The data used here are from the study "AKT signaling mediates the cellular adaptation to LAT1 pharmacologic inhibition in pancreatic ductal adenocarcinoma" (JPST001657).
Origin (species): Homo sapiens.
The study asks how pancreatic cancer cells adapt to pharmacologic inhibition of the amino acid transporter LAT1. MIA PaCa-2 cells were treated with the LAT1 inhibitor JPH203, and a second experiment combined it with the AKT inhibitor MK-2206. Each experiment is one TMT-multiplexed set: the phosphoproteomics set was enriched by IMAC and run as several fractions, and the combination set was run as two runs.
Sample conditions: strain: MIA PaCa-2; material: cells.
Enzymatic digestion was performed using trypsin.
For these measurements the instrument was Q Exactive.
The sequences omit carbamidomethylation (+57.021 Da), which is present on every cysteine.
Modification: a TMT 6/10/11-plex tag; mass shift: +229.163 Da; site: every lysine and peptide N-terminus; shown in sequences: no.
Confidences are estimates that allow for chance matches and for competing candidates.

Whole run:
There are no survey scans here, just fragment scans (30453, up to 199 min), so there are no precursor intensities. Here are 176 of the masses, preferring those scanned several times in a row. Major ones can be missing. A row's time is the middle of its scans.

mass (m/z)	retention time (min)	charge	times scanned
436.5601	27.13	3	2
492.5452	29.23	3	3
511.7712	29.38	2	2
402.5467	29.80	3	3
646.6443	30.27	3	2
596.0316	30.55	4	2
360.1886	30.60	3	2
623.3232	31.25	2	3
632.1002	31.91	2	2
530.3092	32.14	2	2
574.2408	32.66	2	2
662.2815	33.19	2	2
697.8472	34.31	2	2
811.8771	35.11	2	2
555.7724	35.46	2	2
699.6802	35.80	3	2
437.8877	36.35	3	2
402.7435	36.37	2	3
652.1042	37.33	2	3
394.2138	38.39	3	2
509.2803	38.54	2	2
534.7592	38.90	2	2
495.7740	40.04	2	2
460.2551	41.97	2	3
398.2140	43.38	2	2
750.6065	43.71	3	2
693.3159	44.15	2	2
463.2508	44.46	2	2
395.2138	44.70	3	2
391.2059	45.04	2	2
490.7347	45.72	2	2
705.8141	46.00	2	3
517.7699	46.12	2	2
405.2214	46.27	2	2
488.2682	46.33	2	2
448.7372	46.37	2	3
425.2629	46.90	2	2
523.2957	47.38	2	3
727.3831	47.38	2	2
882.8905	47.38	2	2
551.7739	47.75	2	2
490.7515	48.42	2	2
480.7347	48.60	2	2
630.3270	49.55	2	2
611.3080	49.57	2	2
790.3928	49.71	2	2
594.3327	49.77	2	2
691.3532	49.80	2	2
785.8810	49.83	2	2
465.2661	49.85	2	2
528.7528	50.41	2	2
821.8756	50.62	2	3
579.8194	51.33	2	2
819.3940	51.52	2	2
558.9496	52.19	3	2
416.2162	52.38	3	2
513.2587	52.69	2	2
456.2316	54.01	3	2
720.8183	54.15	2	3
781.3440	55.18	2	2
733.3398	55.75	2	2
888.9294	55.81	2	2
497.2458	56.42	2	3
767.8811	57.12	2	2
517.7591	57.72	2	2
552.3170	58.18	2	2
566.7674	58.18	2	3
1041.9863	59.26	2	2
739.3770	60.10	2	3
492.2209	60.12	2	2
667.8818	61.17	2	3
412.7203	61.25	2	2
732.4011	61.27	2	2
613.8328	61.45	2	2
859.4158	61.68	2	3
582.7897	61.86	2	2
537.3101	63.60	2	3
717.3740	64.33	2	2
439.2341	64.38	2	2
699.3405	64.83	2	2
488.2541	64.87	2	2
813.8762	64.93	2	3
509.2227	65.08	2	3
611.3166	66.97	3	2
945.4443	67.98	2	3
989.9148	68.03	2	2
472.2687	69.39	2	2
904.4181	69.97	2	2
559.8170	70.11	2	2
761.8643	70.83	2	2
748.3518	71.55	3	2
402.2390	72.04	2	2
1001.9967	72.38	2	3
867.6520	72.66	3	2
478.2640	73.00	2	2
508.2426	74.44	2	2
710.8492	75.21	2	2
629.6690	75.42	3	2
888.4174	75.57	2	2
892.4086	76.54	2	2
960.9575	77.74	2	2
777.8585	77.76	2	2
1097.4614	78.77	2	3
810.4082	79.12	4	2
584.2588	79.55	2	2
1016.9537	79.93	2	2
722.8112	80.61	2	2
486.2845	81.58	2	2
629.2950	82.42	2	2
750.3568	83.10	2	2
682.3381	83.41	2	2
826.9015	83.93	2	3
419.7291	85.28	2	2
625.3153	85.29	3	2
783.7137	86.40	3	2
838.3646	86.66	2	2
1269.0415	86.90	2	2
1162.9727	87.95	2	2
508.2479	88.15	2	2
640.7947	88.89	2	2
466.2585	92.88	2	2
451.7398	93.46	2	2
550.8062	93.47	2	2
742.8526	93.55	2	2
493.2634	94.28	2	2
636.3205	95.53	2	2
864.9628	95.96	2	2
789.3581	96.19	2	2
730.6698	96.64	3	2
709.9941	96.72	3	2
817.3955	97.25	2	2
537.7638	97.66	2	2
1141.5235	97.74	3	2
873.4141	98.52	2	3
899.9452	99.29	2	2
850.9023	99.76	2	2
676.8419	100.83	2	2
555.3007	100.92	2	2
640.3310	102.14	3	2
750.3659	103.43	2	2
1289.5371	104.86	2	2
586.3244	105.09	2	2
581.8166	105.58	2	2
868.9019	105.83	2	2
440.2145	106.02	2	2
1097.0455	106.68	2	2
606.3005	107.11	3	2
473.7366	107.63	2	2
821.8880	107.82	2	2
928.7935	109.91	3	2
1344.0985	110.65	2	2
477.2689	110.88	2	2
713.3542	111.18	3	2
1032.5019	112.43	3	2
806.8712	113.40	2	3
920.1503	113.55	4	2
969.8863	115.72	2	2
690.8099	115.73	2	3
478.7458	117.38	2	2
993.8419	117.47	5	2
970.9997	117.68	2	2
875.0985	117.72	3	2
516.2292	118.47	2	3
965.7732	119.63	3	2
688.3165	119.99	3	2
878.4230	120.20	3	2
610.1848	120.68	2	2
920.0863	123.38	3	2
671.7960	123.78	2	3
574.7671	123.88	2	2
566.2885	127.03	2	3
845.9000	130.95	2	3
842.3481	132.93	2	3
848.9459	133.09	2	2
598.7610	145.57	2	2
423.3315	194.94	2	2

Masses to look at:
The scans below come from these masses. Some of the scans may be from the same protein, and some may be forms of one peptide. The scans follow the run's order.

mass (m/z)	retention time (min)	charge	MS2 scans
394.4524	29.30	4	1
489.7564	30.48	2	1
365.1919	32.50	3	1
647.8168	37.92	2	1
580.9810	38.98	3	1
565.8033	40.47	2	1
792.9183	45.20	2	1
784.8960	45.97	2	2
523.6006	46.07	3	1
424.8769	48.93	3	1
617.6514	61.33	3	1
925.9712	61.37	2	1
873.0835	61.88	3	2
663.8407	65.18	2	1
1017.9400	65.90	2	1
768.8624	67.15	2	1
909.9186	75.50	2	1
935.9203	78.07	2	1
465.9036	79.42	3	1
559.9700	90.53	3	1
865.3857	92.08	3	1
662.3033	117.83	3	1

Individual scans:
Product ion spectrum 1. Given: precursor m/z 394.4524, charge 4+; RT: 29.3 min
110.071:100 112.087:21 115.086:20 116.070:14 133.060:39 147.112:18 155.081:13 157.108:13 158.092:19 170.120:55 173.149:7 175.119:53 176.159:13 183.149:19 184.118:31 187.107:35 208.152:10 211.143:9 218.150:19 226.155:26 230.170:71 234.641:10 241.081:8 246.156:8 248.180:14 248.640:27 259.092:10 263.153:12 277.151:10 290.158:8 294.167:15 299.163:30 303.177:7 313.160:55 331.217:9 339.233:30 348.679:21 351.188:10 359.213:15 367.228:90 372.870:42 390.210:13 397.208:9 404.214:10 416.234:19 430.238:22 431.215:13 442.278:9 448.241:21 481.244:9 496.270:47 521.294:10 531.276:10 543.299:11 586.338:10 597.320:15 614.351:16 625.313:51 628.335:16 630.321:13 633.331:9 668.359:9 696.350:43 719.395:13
Hits: unidentified

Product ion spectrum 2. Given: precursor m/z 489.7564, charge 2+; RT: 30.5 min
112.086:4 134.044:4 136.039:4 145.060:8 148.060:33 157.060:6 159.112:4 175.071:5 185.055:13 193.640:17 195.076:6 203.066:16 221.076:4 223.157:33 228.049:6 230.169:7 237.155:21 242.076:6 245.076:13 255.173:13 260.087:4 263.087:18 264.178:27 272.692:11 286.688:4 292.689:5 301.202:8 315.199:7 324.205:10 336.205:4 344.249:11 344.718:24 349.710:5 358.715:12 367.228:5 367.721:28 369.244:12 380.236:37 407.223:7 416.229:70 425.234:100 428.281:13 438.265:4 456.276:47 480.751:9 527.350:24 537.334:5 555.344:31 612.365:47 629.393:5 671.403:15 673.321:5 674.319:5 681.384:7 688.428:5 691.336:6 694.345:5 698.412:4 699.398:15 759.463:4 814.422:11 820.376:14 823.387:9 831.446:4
Hits: {"RSVGSDE": 0.75}
Assigned peaks: 148.060 -> y1 +E | 263.087 -> y2 +D | 629.393 -> b4 | 315.199 -> b4 2+ | 358.715 -> b5 2+ +S | 831.446 -> b6 +D | 416.229 -> b6 2+ | 245.076 -> y2-H2O | 456.276 -> b2-NH3 | 555.344 -> b3-NH3 | 612.365 -> b4-NH3 | 698.412 -> b5-H2O | 699.398 -> b5-NH3 | 349.710 -> b5-H2O 2+ | 814.422 -> b6-NH3 | 407.223 -> b6-H2O 2+ | 480.751 -> parent-H2O 2+ | 242.076 -> internal-GSD-H2O | 260.087 -> internal-GSD | 112.086 -> imm. R-NH3 | 230.169 -> whole tag

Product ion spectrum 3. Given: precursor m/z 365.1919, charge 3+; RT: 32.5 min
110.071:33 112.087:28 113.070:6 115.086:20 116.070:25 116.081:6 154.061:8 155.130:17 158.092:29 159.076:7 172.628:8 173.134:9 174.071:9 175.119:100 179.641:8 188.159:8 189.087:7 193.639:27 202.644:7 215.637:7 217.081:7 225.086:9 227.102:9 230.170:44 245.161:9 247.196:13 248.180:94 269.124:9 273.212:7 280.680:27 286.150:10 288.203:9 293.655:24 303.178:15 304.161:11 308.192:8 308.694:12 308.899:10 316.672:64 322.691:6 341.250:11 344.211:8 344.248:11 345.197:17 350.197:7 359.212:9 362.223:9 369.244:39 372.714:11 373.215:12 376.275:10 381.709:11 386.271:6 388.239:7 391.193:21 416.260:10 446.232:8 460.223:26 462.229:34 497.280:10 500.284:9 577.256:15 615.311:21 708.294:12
Hits: {"RMDASER": 0.99}
Assigned peaks: 175.119 -> y1 +R | 304.161 -> y2 +E | 391.193 -> y3 +S | 462.229 -> y4 +A | 577.256 -> y5 +D | 708.294 -> y6 +M | 386.271 -> b1 +R | 193.639 -> b1 2+ | 316.672 -> b3 2+ +MD | 460.223 -> b6 2+ +ASE | 158.092 -> y1-NH3 | 286.150 -> y2-H2O | 500.284 -> b2-NH3 | 615.311 -> b3-NH3 | 112.087 -> imm. R-NH3 | 230.170 -> whole tag

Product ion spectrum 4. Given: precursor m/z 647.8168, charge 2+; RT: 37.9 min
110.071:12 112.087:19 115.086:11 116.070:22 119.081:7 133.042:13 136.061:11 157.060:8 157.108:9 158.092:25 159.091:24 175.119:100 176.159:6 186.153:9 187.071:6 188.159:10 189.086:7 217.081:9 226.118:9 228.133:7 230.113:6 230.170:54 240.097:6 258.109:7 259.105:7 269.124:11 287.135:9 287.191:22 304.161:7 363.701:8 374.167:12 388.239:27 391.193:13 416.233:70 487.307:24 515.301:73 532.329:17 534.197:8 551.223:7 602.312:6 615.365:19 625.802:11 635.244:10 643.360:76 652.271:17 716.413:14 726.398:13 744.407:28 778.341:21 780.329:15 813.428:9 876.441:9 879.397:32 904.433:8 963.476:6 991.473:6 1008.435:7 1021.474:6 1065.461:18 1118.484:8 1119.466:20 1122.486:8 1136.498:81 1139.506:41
Hits: {"GEVQTCSER": 0.99}
Assigned peaks: 175.119 -> y1 +R | 304.161 -> y2 +E | 391.193 -> y3 +S | 551.223 -> y4 +C | 652.271 -> y5 +T | 780.329 -> y6 +Q | 879.397 -> y7 +V | 1008.435 -> y8 +E | 287.191 -> b1 +G | 416.233 -> b2 +E | 515.301 -> b3 +V | 643.360 -> b4 +Q | 744.407 -> b5 +T | 904.433 -> b6 +C | 991.473 -> b7 +S | 157.108 -> y1-H2O | 158.092 -> y1-NH3 | 287.135 -> y2-NH3 | 374.167 -> y3-NH3 | 534.197 -> y4-NH3 | 635.244 -> y5-NH3 | 726.398 -> b5-H2O | 388.239 -> a2 | 487.307 -> a3 | 615.365 -> a4 | 716.413 -> a5 | 876.441 -> a6 | 963.476 -> a7 | 189.086 -> internal-SE-CO | 217.081 -> internal-SE | 228.133 -> internal-VQ | 230.113 -> internal-QT | 112.087 -> imm. R-NH3 | 133.042 -> imm. C(cam) | 230.170 -> whole tag

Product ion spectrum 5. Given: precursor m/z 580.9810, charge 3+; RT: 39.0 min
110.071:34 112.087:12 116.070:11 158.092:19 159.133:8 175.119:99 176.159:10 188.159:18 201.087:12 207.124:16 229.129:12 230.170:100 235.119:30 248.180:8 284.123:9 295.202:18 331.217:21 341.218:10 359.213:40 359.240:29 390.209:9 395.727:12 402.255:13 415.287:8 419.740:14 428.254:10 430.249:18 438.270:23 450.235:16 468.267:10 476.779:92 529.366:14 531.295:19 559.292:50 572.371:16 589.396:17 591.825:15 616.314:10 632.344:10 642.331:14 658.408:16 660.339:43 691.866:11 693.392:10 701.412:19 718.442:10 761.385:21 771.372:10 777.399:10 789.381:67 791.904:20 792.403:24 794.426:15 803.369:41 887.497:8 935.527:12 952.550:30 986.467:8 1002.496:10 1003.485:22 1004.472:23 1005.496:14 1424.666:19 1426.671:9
Hits: {"EAETEPHEGKR": 0.99}
Assigned peaks: 175.119 -> y1 +R | 589.396 -> y3 +GK | 295.202 -> y3 2+ | 718.442 -> y4 +E | 428.254 -> y5 2+ +H | 952.550 -> y6 +P | 476.779 -> y6 2+ | 591.825 -> y8 2+ +TE | 691.866 -> y10 2+ +AE | 359.213 -> b1 +E | 430.249 -> b2 +A | 559.292 -> b3 +E | 660.339 -> b4 +T | 789.381 -> b5 +E | 158.092 -> y1-NH3 | 572.371 -> y3-NH3 | 701.412 -> y4-NH3 | 419.740 -> y5-NH3 2+ | 935.527 -> y6-NH3 | 468.267 -> y6-NH3 2+ | 642.331 -> b4-H2O | 771.372 -> b5-H2O | 331.217 -> a1 | 402.255 -> a2 | 531.295 -> a3 | 632.344 -> a4 | 761.385 -> a5 | 201.087 -> internal-AE | 207.124 -> internal-PH-CO | 235.119 -> internal-PH | 415.287 -> internal-GK | 110.071 -> imm. H | 112.087 -> imm. R-NH3 | 230.170 -> whole tag

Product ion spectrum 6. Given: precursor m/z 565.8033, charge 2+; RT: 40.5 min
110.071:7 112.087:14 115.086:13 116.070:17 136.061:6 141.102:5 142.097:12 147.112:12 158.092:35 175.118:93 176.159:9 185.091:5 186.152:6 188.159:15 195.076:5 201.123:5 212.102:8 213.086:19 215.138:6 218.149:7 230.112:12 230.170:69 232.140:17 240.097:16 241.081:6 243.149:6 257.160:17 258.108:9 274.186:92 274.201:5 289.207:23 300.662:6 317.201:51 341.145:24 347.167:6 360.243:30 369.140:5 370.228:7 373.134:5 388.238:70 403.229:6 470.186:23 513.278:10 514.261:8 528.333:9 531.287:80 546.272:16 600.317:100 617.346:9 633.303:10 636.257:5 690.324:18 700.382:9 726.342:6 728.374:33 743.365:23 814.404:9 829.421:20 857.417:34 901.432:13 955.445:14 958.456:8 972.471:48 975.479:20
Hits: {"SAPDQEVR": 0.99}
Assigned peaks: 175.118 -> y1 +R | 274.186 -> y2 +V | 403.229 -> y3 +E | 531.287 -> y4 +Q | 743.365 -> y6 +PD | 814.404 -> y7 +A | 317.201 -> b1 +S | 388.238 -> b2 +A | 600.317 -> b4 +PD | 728.374 -> b5 +Q | 857.417 -> b6 +E | 158.092 -> y1-NH3 | 257.160 -> y2-NH3 | 513.278 -> y4-H2O | 514.261 -> y4-NH3 | 726.342 -> y6-NH3 | 370.228 -> b2-H2O | 289.207 -> a1 | 360.243 -> a2 | 700.382 -> a5 | 829.421 -> a6 | 185.091 -> internal-PD-CO | 213.086 -> internal-PD | 230.112 -> internal-QE-CO | 240.097 -> internal-QE-H2O | 258.108 -> internal-QE | 341.145 -> internal-PDQ | 373.134 -> internal-DQE | 470.186 -> internal-PDQE | 112.087 -> imm. R-NH3 | 230.170 -> whole tag

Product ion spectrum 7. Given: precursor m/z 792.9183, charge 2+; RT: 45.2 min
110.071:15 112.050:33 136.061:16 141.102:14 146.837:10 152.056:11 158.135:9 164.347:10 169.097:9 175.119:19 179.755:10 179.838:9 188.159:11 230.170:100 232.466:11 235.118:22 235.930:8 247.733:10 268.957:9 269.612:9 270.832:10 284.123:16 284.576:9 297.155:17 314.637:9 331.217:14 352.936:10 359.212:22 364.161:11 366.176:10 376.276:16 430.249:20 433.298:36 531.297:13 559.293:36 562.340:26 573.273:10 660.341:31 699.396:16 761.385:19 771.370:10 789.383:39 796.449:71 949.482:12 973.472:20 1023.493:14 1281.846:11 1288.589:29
Against scan 5, this peptide measures about 156.10 Da lighter. Recurring here: that scan's b1, b2, b3, b4 and b5. Shifted by that mass: that scan's y3 to 433.298 (y2 here), y4 to 562.340 (y3 here), y6 to 796.449 (y5 here).
Hits: {"EAETEPHEGK": 0.99}
Assigned peaks: 376.276 -> y1 +K | 433.298 -> y2 +G | 562.340 -> y3 +E | 699.396 -> y4 +H | 796.449 -> y5 +P | 359.212 -> b1 +E | 430.249 -> b2 +A | 559.293 -> b3 +E | 660.341 -> b4 +T | 789.383 -> b5 +E | 1023.493 -> b7 +PH | 771.370 -> b5-H2O | 331.217 -> a1 | 531.297 -> a3 | 761.385 -> a5 | 235.118 -> internal-PH | 364.161 -> internal-EPH | 110.071 -> imm. H | 230.170 -> whole tag

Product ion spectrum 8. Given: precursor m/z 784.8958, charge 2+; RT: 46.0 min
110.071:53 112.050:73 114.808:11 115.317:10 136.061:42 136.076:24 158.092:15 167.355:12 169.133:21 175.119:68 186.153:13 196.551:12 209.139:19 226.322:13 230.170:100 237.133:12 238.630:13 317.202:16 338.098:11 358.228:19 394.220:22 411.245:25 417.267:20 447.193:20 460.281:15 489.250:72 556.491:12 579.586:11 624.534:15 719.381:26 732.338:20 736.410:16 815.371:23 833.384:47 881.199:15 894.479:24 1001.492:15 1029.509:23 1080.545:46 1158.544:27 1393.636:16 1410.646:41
Hits: {"SGDGEGTPVEHVR": 0.99}
Assigned peaks: 175.119 -> y1 +R | 411.245 -> y3 +HV | 736.410 -> y6 +PVE | 894.479 -> y8 +GT | 1080.545 -> y10 +GE | 317.202 -> b1 +S | 489.250 -> b3 +GD | 732.338 -> b6 +GEG | 833.384 -> b7 +T | 1029.509 -> b9 +PV | 1158.544 -> b10 +E | 158.092 -> y1-NH3 | 394.220 -> y3-NH3 | 719.381 -> y6-NH3 | 815.371 -> b7-H2O | 209.139 -> internal-HV-CO | 237.133 -> internal-HV | 110.071 -> imm. H | 230.170 -> whole tag

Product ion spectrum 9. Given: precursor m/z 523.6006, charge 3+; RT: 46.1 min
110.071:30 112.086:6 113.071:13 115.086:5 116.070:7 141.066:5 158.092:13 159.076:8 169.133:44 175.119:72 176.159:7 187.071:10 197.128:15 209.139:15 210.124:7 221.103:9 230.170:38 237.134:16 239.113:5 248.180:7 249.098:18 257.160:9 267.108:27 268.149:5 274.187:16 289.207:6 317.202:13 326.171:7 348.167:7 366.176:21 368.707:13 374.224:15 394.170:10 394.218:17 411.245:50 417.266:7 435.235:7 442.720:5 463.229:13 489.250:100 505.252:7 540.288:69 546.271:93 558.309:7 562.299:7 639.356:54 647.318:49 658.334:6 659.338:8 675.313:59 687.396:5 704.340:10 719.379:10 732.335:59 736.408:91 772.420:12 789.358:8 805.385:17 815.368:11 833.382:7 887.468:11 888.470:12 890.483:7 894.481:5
Same neutral mass as scan 8, in a different charge state and at about the same time. Recurring here: that scan's b1, b3, b6, b7, y1, y3, y6 and y8.
Hits: {"SGDGEGTPVEHVR": 0.99}
Assigned peaks: 175.119 -> y1 +R | 274.187 -> y2 +V | 411.245 -> y3 +H | 540.288 -> y4 +E | 639.356 -> y5 +V | 736.408 -> y6 +P | 368.707 -> y6 2+ | 894.481 -> y8 +GT | 317.202 -> b1 +S | 374.224 -> b2 +G | 489.250 -> b3 +D | 546.271 -> b4 +G | 675.313 -> b5 +E | 732.335 -> b6 +G | 833.382 -> b7 +T | 158.092 -> y1-NH3 | 257.160 -> y2-NH3 | 394.218 -> y3-NH3 | 719.379 -> y6-NH3 | 815.368 -> b7-H2O | 289.207 -> a1 | 647.318 -> a5 | 704.340 -> a6 | 805.385 -> a7 | 141.066 -> internal-GT-H2O | 159.076 -> internal-GT | 169.133 -> internal-PV-CO | 187.071 -> internal-GE | 197.128 -> internal-PV | 209.139 -> internal-HV-CO | 237.134 -> internal-HV | 239.113 -> internal-EH-CO | 249.098 -> internal-EH-H2O | 267.108 -> internal-EH | 326.171 -> internal-PVE | 348.167 -> internal-VEH-H2O | 366.176 -> internal-VEH | 463.229 -> internal-PVEH | 562.299 -> internal-PVEHV | 110.071 -> imm. H | 112.086 -> imm. R-NH3 | 230.170 -> whole tag

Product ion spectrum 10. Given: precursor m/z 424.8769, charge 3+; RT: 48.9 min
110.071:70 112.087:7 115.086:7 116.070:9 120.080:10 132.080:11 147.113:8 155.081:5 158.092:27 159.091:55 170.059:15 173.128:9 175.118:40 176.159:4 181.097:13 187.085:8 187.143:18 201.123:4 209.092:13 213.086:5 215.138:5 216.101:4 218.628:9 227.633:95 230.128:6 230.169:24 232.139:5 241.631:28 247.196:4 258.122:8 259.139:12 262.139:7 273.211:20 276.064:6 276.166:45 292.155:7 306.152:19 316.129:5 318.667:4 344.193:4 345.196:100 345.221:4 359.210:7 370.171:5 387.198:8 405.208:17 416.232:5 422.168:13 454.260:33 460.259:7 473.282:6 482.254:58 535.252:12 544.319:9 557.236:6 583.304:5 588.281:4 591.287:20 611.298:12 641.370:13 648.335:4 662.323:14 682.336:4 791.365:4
Hits: {"DHEAWETR": 0.99}
Assigned peaks: 175.118 -> y1 +R | 276.166 -> y2 +T | 405.208 -> y3 +E | 591.287 -> y4 +W | 662.323 -> y5 +A | 791.365 -> y6 +E | 345.196 -> b1 +D | 482.254 -> b2 +H | 241.631 -> b2 2+ | 611.298 -> b3 +E | 306.152 -> b3 2+ | 682.336 -> b4 +A | 158.092 -> y1-NH3 | 259.139 -> y2-NH3 | 387.198 -> y3-H2O | 454.260 -> a2 | 583.304 -> a3 | 230.128 -> internal-AW-CO | 258.122 -> internal-AW | 316.129 -> internal-WE | 110.071 -> imm. H | 112.087 -> imm. R-NH3 | 159.091 -> imm. W | 230.169 -> whole tag

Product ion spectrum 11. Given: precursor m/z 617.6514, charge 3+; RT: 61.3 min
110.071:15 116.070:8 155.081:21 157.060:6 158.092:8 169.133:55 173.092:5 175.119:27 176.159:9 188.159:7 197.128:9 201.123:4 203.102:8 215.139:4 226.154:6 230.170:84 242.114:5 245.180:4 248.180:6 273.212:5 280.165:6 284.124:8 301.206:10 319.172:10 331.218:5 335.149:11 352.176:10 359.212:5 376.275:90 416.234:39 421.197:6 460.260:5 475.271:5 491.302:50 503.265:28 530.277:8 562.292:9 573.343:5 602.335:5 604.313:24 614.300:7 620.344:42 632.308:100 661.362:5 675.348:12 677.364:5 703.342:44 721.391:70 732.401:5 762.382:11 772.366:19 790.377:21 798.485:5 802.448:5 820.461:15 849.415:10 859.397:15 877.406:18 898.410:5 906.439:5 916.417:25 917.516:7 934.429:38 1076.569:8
Hits: {"ADSEASSGPVTEDK": 0.99}
Assigned peaks: 376.275 -> y1 +K | 491.302 -> y2 +D | 620.344 -> y3 +E | 721.391 -> y4 +T | 820.461 -> y5 +V | 917.516 -> y6 +P | 301.206 -> b1 +A | 416.234 -> b2 +D | 503.265 -> b3 +S | 632.308 -> b4 +E | 703.342 -> b5 +A | 790.377 -> b6 +S | 877.406 -> b7 +S | 934.429 -> b8 +G | 602.335 -> y3-H2O | 802.448 -> y5-H2O | 614.300 -> b4-H2O | 772.366 -> b6-H2O | 859.397 -> b7-H2O | 916.417 -> b8-H2O | 273.212 -> a1 | 475.271 -> a3 | 604.313 -> a4 | 675.348 -> a5 | 762.382 -> a6 | 849.415 -> a7 | 906.439 -> a8 | 155.081 -> internal-GP | 169.133 -> internal-PV-CO | 197.128 -> internal-PV | 201.123 -> internal-VT | 242.114 -> internal-SGP | 230.170 -> whole tag

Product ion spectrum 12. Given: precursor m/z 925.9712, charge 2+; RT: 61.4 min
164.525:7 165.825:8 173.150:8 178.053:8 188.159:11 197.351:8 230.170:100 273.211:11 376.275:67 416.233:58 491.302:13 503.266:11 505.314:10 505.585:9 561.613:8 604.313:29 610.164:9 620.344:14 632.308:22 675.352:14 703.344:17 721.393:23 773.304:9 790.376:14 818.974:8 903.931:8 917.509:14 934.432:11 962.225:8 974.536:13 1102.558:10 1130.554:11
Same neutral mass as scan 11, in a different charge state and at about the same time. Shared peaks include scan 11's b5, b6, b8, y1, y2, y3, y4 and y6.
Hits: {"ADSEASSGPVTEDK": 0.99}
Assigned peaks: 376.275 -> y1 +K | 491.302 -> y2 +D | 620.344 -> y3 +E | 721.393 -> y4 +T | 917.509 -> y6 +PV | 974.536 -> y7 +G | 416.233 -> b2 +AD | 503.266 -> b3 +S | 632.308 -> b4 +E | 703.344 -> b5 +A | 790.376 -> b6 +S | 934.432 -> b8 +SG | 1130.554 -> b10 +PV | 273.211 -> a1 | 604.313 -> a4 | 675.352 -> a5 | 1102.558 -> a10 | 230.170 -> whole tag

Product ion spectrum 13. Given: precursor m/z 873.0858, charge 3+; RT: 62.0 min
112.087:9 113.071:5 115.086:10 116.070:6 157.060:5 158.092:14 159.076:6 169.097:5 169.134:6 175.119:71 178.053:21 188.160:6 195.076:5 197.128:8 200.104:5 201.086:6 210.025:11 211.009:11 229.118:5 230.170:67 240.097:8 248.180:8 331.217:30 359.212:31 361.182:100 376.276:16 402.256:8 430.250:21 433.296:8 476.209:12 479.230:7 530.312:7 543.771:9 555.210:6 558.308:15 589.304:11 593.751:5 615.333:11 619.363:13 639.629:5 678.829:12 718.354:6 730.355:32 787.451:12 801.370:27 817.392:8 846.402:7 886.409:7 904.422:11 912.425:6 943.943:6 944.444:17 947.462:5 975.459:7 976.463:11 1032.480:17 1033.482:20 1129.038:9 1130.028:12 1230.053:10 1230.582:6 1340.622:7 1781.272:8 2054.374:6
Hits: unidentified

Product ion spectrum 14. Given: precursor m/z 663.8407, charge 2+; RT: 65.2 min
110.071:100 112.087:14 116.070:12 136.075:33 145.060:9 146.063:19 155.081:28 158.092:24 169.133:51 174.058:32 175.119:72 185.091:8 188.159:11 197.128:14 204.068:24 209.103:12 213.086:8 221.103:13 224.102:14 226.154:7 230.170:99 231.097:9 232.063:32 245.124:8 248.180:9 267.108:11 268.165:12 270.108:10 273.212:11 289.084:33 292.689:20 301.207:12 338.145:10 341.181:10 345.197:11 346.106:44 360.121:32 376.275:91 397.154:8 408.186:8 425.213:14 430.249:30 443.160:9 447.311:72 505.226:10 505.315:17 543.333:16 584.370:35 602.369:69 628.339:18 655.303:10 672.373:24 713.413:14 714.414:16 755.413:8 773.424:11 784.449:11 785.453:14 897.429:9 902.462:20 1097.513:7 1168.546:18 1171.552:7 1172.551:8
Hits: {"AEIETEYSR": 0.99}
Assigned peaks: 175.119 -> y1 +R | 425.213 -> y3 +YS | 655.303 -> y5 +TE | 897.429 -> y7 +IE | 301.207 -> b1 +A | 430.249 -> b2 +E | 543.333 -> b3 +I | 672.373 -> b4 +E | 773.424 -> b5 +T | 902.462 -> b6 +E | 158.092 -> y1-NH3 | 245.124 -> y2-NH3 | 408.186 -> y3-NH3 | 505.226 -> y8-NH3 2+ | 755.413 -> b5-H2O | 273.212 -> a1 | 112.087 -> imm. R-NH3 | 136.075 -> imm. Y | 230.170 -> whole tag

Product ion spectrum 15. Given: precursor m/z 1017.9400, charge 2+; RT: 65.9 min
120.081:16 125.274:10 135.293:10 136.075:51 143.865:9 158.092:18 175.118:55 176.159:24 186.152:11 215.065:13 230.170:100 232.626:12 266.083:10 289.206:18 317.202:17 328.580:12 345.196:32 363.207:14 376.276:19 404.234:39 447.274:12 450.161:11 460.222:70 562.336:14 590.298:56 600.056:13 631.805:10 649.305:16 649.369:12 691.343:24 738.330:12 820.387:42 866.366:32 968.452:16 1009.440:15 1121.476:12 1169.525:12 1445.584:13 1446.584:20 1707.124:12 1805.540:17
Hits: {"SSADTEFSDECTTAER": 0.90}
Assigned peaks: 175.118 -> y1 +R | 866.366 -> y7 | 1445.584 -> y12 | 317.202 -> b1 +S | 404.234 -> b2 +S | 590.298 -> b4 +AD | 691.343 -> b5 +T | 820.387 -> b6 +E | 1169.525 -> b9 +FSD | 158.092 -> y1-NH3 | 289.206 -> a1 | 447.274 -> a3 | 120.081 -> imm. F | 230.170 -> whole tag | 1446.584 -> y12 iso1

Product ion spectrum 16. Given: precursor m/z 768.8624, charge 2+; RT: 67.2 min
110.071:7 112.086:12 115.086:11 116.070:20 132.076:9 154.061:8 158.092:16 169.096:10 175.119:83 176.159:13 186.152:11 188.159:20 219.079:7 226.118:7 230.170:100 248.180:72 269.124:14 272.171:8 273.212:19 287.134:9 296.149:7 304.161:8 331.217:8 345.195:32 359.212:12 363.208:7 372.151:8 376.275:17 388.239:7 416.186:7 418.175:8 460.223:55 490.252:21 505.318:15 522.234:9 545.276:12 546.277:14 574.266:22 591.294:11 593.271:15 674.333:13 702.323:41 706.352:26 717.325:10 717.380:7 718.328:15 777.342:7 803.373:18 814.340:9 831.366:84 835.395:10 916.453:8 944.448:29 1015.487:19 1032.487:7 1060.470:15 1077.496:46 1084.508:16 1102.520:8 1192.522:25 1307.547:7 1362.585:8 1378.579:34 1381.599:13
Hits: {"DDNQEIASMER": 0.99}
Assigned peaks: 175.119 -> y1 +R | 304.161 -> y2 +E | 522.234 -> y4 +SM | 593.271 -> y5 +A | 706.352 -> y6 +I | 835.395 -> y7 +E | 1077.496 -> y9 +NQ | 1192.522 -> y10 +D | 345.195 -> b1 +D | 460.223 -> b2 +D | 574.266 -> b3 +N | 702.323 -> b4 +Q | 831.366 -> b5 +E | 944.448 -> b6 +I | 1015.487 -> b7 +A | 1102.520 -> b8 +S | 158.092 -> y1-NH3 | 287.134 -> y2-NH3 | 418.175 -> y3-NH3 | 1060.470 -> y9-NH3 | 814.340 -> b5-NH3 | 1084.508 -> b8-H2O | 546.277 -> a3 | 674.333 -> a4 | 803.373 -> a5 | 916.453 -> a6 | 219.079 -> internal-SM | 372.151 -> internal-NQE | 112.086 -> imm. R-NH3 | 230.170 -> whole tag

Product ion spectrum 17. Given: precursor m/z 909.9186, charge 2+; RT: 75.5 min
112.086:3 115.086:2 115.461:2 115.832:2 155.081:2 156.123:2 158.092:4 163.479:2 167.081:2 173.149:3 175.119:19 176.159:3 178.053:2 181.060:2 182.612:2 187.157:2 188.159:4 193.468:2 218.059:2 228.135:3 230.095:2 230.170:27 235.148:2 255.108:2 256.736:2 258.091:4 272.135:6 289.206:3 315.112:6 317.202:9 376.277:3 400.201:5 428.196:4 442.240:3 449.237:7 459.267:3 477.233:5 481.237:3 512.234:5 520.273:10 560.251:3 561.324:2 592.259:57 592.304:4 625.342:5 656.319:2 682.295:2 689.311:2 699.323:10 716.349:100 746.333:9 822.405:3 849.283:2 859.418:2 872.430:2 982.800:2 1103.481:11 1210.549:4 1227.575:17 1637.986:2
Hits: {"SCDPGLEDPCGLNR": 0.99}
Assigned peaks: 175.119 -> y1 +R | 459.267 -> y4 +GLN | 716.349 -> y6 +PC | 1227.575 -> y11 | 317.202 -> b1 +S | 477.233 -> b2 +C | 592.259 -> b3 +D | 689.311 -> b4 +P | 746.333 -> b5 +G | 859.418 -> b6 +L | 1103.481 -> b8 +ED | 158.092 -> y1-NH3 | 272.135 -> y2-NH3 | 442.240 -> y4-NH3 | 699.323 -> y6-NH3 | 1210.549 -> y11-NH3 | 289.206 -> a1 | 449.237 -> a2 | 155.081 -> internal-PG | 218.059 -> internal-CG | 228.135 -> internal-LN | 230.095 -> internal-PC-CO | 258.091 -> internal-PC | 315.112 -> internal-PCG | 428.196 -> internal-PCGL | 512.234 -> internal-PGLED | 112.086 -> imm. R-NH3 | 230.170 -> whole tag

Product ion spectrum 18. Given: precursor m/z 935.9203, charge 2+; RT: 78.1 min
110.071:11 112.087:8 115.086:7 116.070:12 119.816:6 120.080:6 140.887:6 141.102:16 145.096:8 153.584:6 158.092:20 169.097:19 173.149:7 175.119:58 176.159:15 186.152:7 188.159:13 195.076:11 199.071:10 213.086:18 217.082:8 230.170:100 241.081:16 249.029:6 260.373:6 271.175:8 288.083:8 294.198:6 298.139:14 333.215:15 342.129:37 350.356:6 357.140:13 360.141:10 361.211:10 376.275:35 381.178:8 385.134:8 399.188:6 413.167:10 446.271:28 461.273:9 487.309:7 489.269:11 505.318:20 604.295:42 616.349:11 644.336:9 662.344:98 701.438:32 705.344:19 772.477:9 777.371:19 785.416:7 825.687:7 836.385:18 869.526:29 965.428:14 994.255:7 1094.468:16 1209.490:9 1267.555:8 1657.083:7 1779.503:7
Hits: {"MQDTMEEN[Deamidated]SESALR": 0.99}
Assigned peaks: 175.119 -> y1 +R | 446.271 -> y4 +SAL | 662.344 -> y6 +SE | 777.371 -> y7 +N[Deamidated] | 1267.555 -> y11 | 361.211 -> b1 +M | 489.269 -> b2 +Q | 604.295 -> b3 +D | 705.344 -> b4 +T | 836.385 -> b5 +M | 965.428 -> b6 +E | 1094.468 -> b7 +E | 1209.490 -> b8 +N[Deamidated] | 158.092 -> y1-NH3 | 271.175 -> y2-NH3 | 644.336 -> y6-H2O | 333.215 -> a1 | 461.273 -> a2 | 112.087 -> imm. R-NH3 | 230.170 -> whole tag

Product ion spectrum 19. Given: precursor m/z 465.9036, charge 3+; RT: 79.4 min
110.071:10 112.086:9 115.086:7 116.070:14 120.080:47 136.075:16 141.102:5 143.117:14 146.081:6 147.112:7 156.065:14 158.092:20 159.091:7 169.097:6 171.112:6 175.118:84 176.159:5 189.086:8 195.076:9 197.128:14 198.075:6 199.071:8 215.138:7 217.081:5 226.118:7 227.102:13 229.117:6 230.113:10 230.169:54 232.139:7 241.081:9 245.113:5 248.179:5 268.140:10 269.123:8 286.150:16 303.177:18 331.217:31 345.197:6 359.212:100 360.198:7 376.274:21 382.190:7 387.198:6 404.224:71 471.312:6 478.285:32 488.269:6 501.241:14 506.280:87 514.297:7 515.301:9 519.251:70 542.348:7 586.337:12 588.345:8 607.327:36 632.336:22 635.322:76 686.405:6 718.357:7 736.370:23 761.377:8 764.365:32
Hits: {"EFEELDTQR": 0.99}
Assigned peaks: 175.118 -> y1 +R | 303.177 -> y2 +Q | 404.224 -> y3 +T | 519.251 -> y4 +D | 632.336 -> y5 +L | 761.377 -> y6 +E | 359.212 -> b1 +E | 506.280 -> b2 +F | 635.322 -> b3 +E | 764.365 -> b4 +E | 158.092 -> y1-NH3 | 286.150 -> y2-NH3 | 387.198 -> y3-NH3 | 501.241 -> y4-H2O | 488.269 -> b2-H2O | 331.217 -> a1 | 478.285 -> a2 | 607.327 -> a3 | 736.370 -> a4 | 189.086 -> internal-DT-CO | 199.071 -> internal-DT-H2O | 217.081 -> internal-DT | 229.117 -> internal-LD | 230.113 -> internal-TQ | 112.086 -> imm. R-NH3 | 120.080 -> imm. F | 230.169 -> whole tag

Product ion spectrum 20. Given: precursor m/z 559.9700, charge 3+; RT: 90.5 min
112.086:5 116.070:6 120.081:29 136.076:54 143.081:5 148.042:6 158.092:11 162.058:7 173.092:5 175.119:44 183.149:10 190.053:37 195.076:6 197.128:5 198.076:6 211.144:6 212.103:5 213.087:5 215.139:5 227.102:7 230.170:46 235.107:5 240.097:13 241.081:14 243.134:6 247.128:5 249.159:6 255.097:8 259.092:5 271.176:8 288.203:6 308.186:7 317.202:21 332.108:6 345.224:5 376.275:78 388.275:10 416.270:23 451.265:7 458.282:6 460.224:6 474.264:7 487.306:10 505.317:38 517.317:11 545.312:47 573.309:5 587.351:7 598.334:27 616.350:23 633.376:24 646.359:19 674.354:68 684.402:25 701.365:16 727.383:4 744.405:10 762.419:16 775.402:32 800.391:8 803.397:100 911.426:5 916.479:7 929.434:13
Hits: {"SVEEEIEQEK": 0.99}
Assigned peaks: 376.275 -> y1 +K | 505.317 -> y2 +E | 633.376 -> y3 +Q | 762.419 -> y4 +E | 317.202 -> b1 +S | 416.270 -> b2 +V | 545.312 -> b3 +E | 674.354 -> b4 +E | 803.397 -> b5 +E | 916.479 -> b6 +I | 487.306 -> y2-H2O | 616.350 -> y3-NH3 | 308.186 -> y3-H2O 2+ | 744.405 -> y4-H2O | 388.275 -> a2 | 517.317 -> a3 | 646.359 -> a4 | 775.402 -> a5 | 215.139 -> internal-EI-CO | 241.081 -> internal-EE-H2O | 243.134 -> internal-EI | 259.092 -> internal-EE | 230.170 -> whole tag

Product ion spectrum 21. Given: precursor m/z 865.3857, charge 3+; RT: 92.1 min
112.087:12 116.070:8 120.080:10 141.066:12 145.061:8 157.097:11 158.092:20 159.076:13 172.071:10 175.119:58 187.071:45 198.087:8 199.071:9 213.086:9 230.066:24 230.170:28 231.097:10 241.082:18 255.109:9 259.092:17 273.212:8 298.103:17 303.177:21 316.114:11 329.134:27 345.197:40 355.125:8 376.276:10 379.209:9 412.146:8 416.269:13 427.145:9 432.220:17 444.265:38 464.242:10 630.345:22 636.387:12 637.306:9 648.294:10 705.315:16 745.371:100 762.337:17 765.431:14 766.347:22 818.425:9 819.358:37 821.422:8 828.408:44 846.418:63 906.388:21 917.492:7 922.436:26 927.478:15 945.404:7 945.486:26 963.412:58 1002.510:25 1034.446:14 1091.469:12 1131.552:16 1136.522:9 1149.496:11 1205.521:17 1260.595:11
Hits: {"DVWDTVGEEEGGGAGSGGGSEEGAR": 0.99}
Assigned peaks: 175.119 -> y1 +R | 303.177 -> y3 +GA | 432.220 -> y4 +E | 648.294 -> y6 +SE | 705.315 -> y7 +G | 762.337 -> y8 +G | 819.358 -> y9 +G | 906.388 -> y10 +S | 963.412 -> y11 +G | 1034.446 -> y12 +A | 1091.469 -> y13 +G | 1205.521 -> y15 +GG | 345.197 -> b1 +D | 444.265 -> b2 +V | 630.345 -> b3 +W | 745.371 -> b4 +D | 846.418 -> b5 +T | 945.486 -> b6 +V | 1002.510 -> b7 +G | 1131.552 -> b8 +E | 1260.595 -> b9 +E | 158.092 -> y1-NH3 | 945.404 -> y11-H2O | 828.408 -> b5-H2O | 927.478 -> b6-H2O | 416.269 -> a2 | 818.425 -> a5 | 917.492 -> a6 | 145.061 -> internal-GS | 157.097 -> internal-VG | 159.076 -> internal-GE-CO | 172.071 -> internal-GGG | 187.071 -> internal-GE | 231.097 -> internal-EE-CO | 241.082 -> internal-EE-H2O | 259.092 -> internal-EE | 298.103 -> internal-GEE-H2O | 316.114 -> internal-GEE | 112.087 -> imm. R-NH3 | 230.170 -> whole tag

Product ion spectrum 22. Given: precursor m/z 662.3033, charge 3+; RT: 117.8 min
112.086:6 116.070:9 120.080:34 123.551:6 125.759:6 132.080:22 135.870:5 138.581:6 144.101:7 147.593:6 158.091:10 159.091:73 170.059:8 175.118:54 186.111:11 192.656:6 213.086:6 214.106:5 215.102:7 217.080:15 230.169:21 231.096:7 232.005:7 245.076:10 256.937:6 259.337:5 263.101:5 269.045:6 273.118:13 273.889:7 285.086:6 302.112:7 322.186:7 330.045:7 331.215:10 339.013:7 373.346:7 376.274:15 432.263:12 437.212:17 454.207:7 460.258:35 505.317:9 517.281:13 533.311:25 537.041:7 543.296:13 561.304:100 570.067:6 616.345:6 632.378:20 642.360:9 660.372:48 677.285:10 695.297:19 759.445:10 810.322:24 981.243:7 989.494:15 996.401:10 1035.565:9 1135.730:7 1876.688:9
Hits: {"TETVVDDWDEEFDR": 0.99}
Assigned peaks: 175.118 -> y1 +R | 437.212 -> y3 +FD | 695.297 -> y5 +EE | 810.322 -> y6 +D | 996.401 -> y7 +W | 331.215 -> b1 +T | 460.258 -> b2 +E | 561.304 -> b3 +T | 660.372 -> b4 +V | 759.445 -> b5 +V | 989.494 -> b7 +DD | 158.091 -> y1-NH3 | 273.118 -> y2-NH3 | 677.285 -> y5-H2O | 543.296 -> b3-H2O | 642.360 -> b4-H2O | 432.263 -> a2 | 533.311 -> a3 | 632.378 -> a4 | 213.086 -> internal-ET-H2O | 215.102 -> internal-VD | 217.080 -> internal-DE-CO | 231.096 -> internal-ET | 245.076 -> internal-DE | 263.101 -> internal-FD | 302.112 -> internal-DW | 112.086 -> imm. R-NH3 | 120.080 -> imm. F | 159.091 -> imm. W | 230.169 -> whole tag

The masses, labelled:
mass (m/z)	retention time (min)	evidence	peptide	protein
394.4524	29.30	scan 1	unassigned	-
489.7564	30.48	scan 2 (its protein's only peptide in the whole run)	RSVGSDE (uncertain)	SSR1, if the peptide is right (rests on one peptide)
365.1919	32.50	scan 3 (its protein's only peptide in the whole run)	RMDASER	ALDH1A2 (or a close relative) (rests on one peptide)
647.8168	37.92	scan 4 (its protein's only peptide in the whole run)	GEVQTCSER	VSIR (rests on one peptide)
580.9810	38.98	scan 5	EAETEPHEGKR	BUD31
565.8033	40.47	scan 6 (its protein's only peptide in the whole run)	SAPDQEVR	ARL3 (rests on one peptide)
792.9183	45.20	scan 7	EAETEPHEGK	BUD31
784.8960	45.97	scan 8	SGDGEGTPVEHVR	CYFIP1
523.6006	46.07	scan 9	SGDGEGTPVEHVR	CYFIP1
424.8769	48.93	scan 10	DHEAWETR	TBCD
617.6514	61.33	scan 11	ADSEASSGPVTEDK	SRGAP1
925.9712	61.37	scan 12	ADSEASSGPVTEDK	SRGAP1
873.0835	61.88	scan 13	unassigned	-
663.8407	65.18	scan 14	AEIETEYSR	SRGAP1
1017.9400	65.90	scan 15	SSADTEFSDECTTAER	YTHDC2
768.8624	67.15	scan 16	DDNQEIASMER	IFT74
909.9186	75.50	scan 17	SCDPGLEDPCGLNR	XPO5
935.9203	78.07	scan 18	MQDTMEEN[Deamidated]SESALR	PTPN2
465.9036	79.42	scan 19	EFEELDTQR	PTPN2
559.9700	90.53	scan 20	SVEEEIEQEK	IFT74
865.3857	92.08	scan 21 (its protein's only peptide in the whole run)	DVWDTVGEEEGGGAGSGGGSEEGAR	KIF1C (rests on one peptide)
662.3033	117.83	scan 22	TETVVDDWDEEFDR	USP36

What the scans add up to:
- Scans 5 and 7: 2 peptides of Protein BUD31 homolog (BUD31, P41223). These scans cover residues 31-41 of its 144 residues.
- Scans 11, 12 and 14: 2 peptides of SLIT-ROBO Rho GTPase-activating protein 1 (SRGAP1, Q7Z6B7). These scans cover residues 57-65 and 814-827 of its 1085 residues.
- Scans 16 and 20: 2 peptides of Intraflagellar transport protein 74 homolog (IFT74, Q96LB3). These scans cover residues 203-212 and 314-324 of its 600 residues.
- Scans 18 and 19: 2 peptides of Tyrosine-protein phosphatase non-receptor type 2 (PTPN2, P17706). These scans cover residues 8-16 and 337-350 of its 415 residues.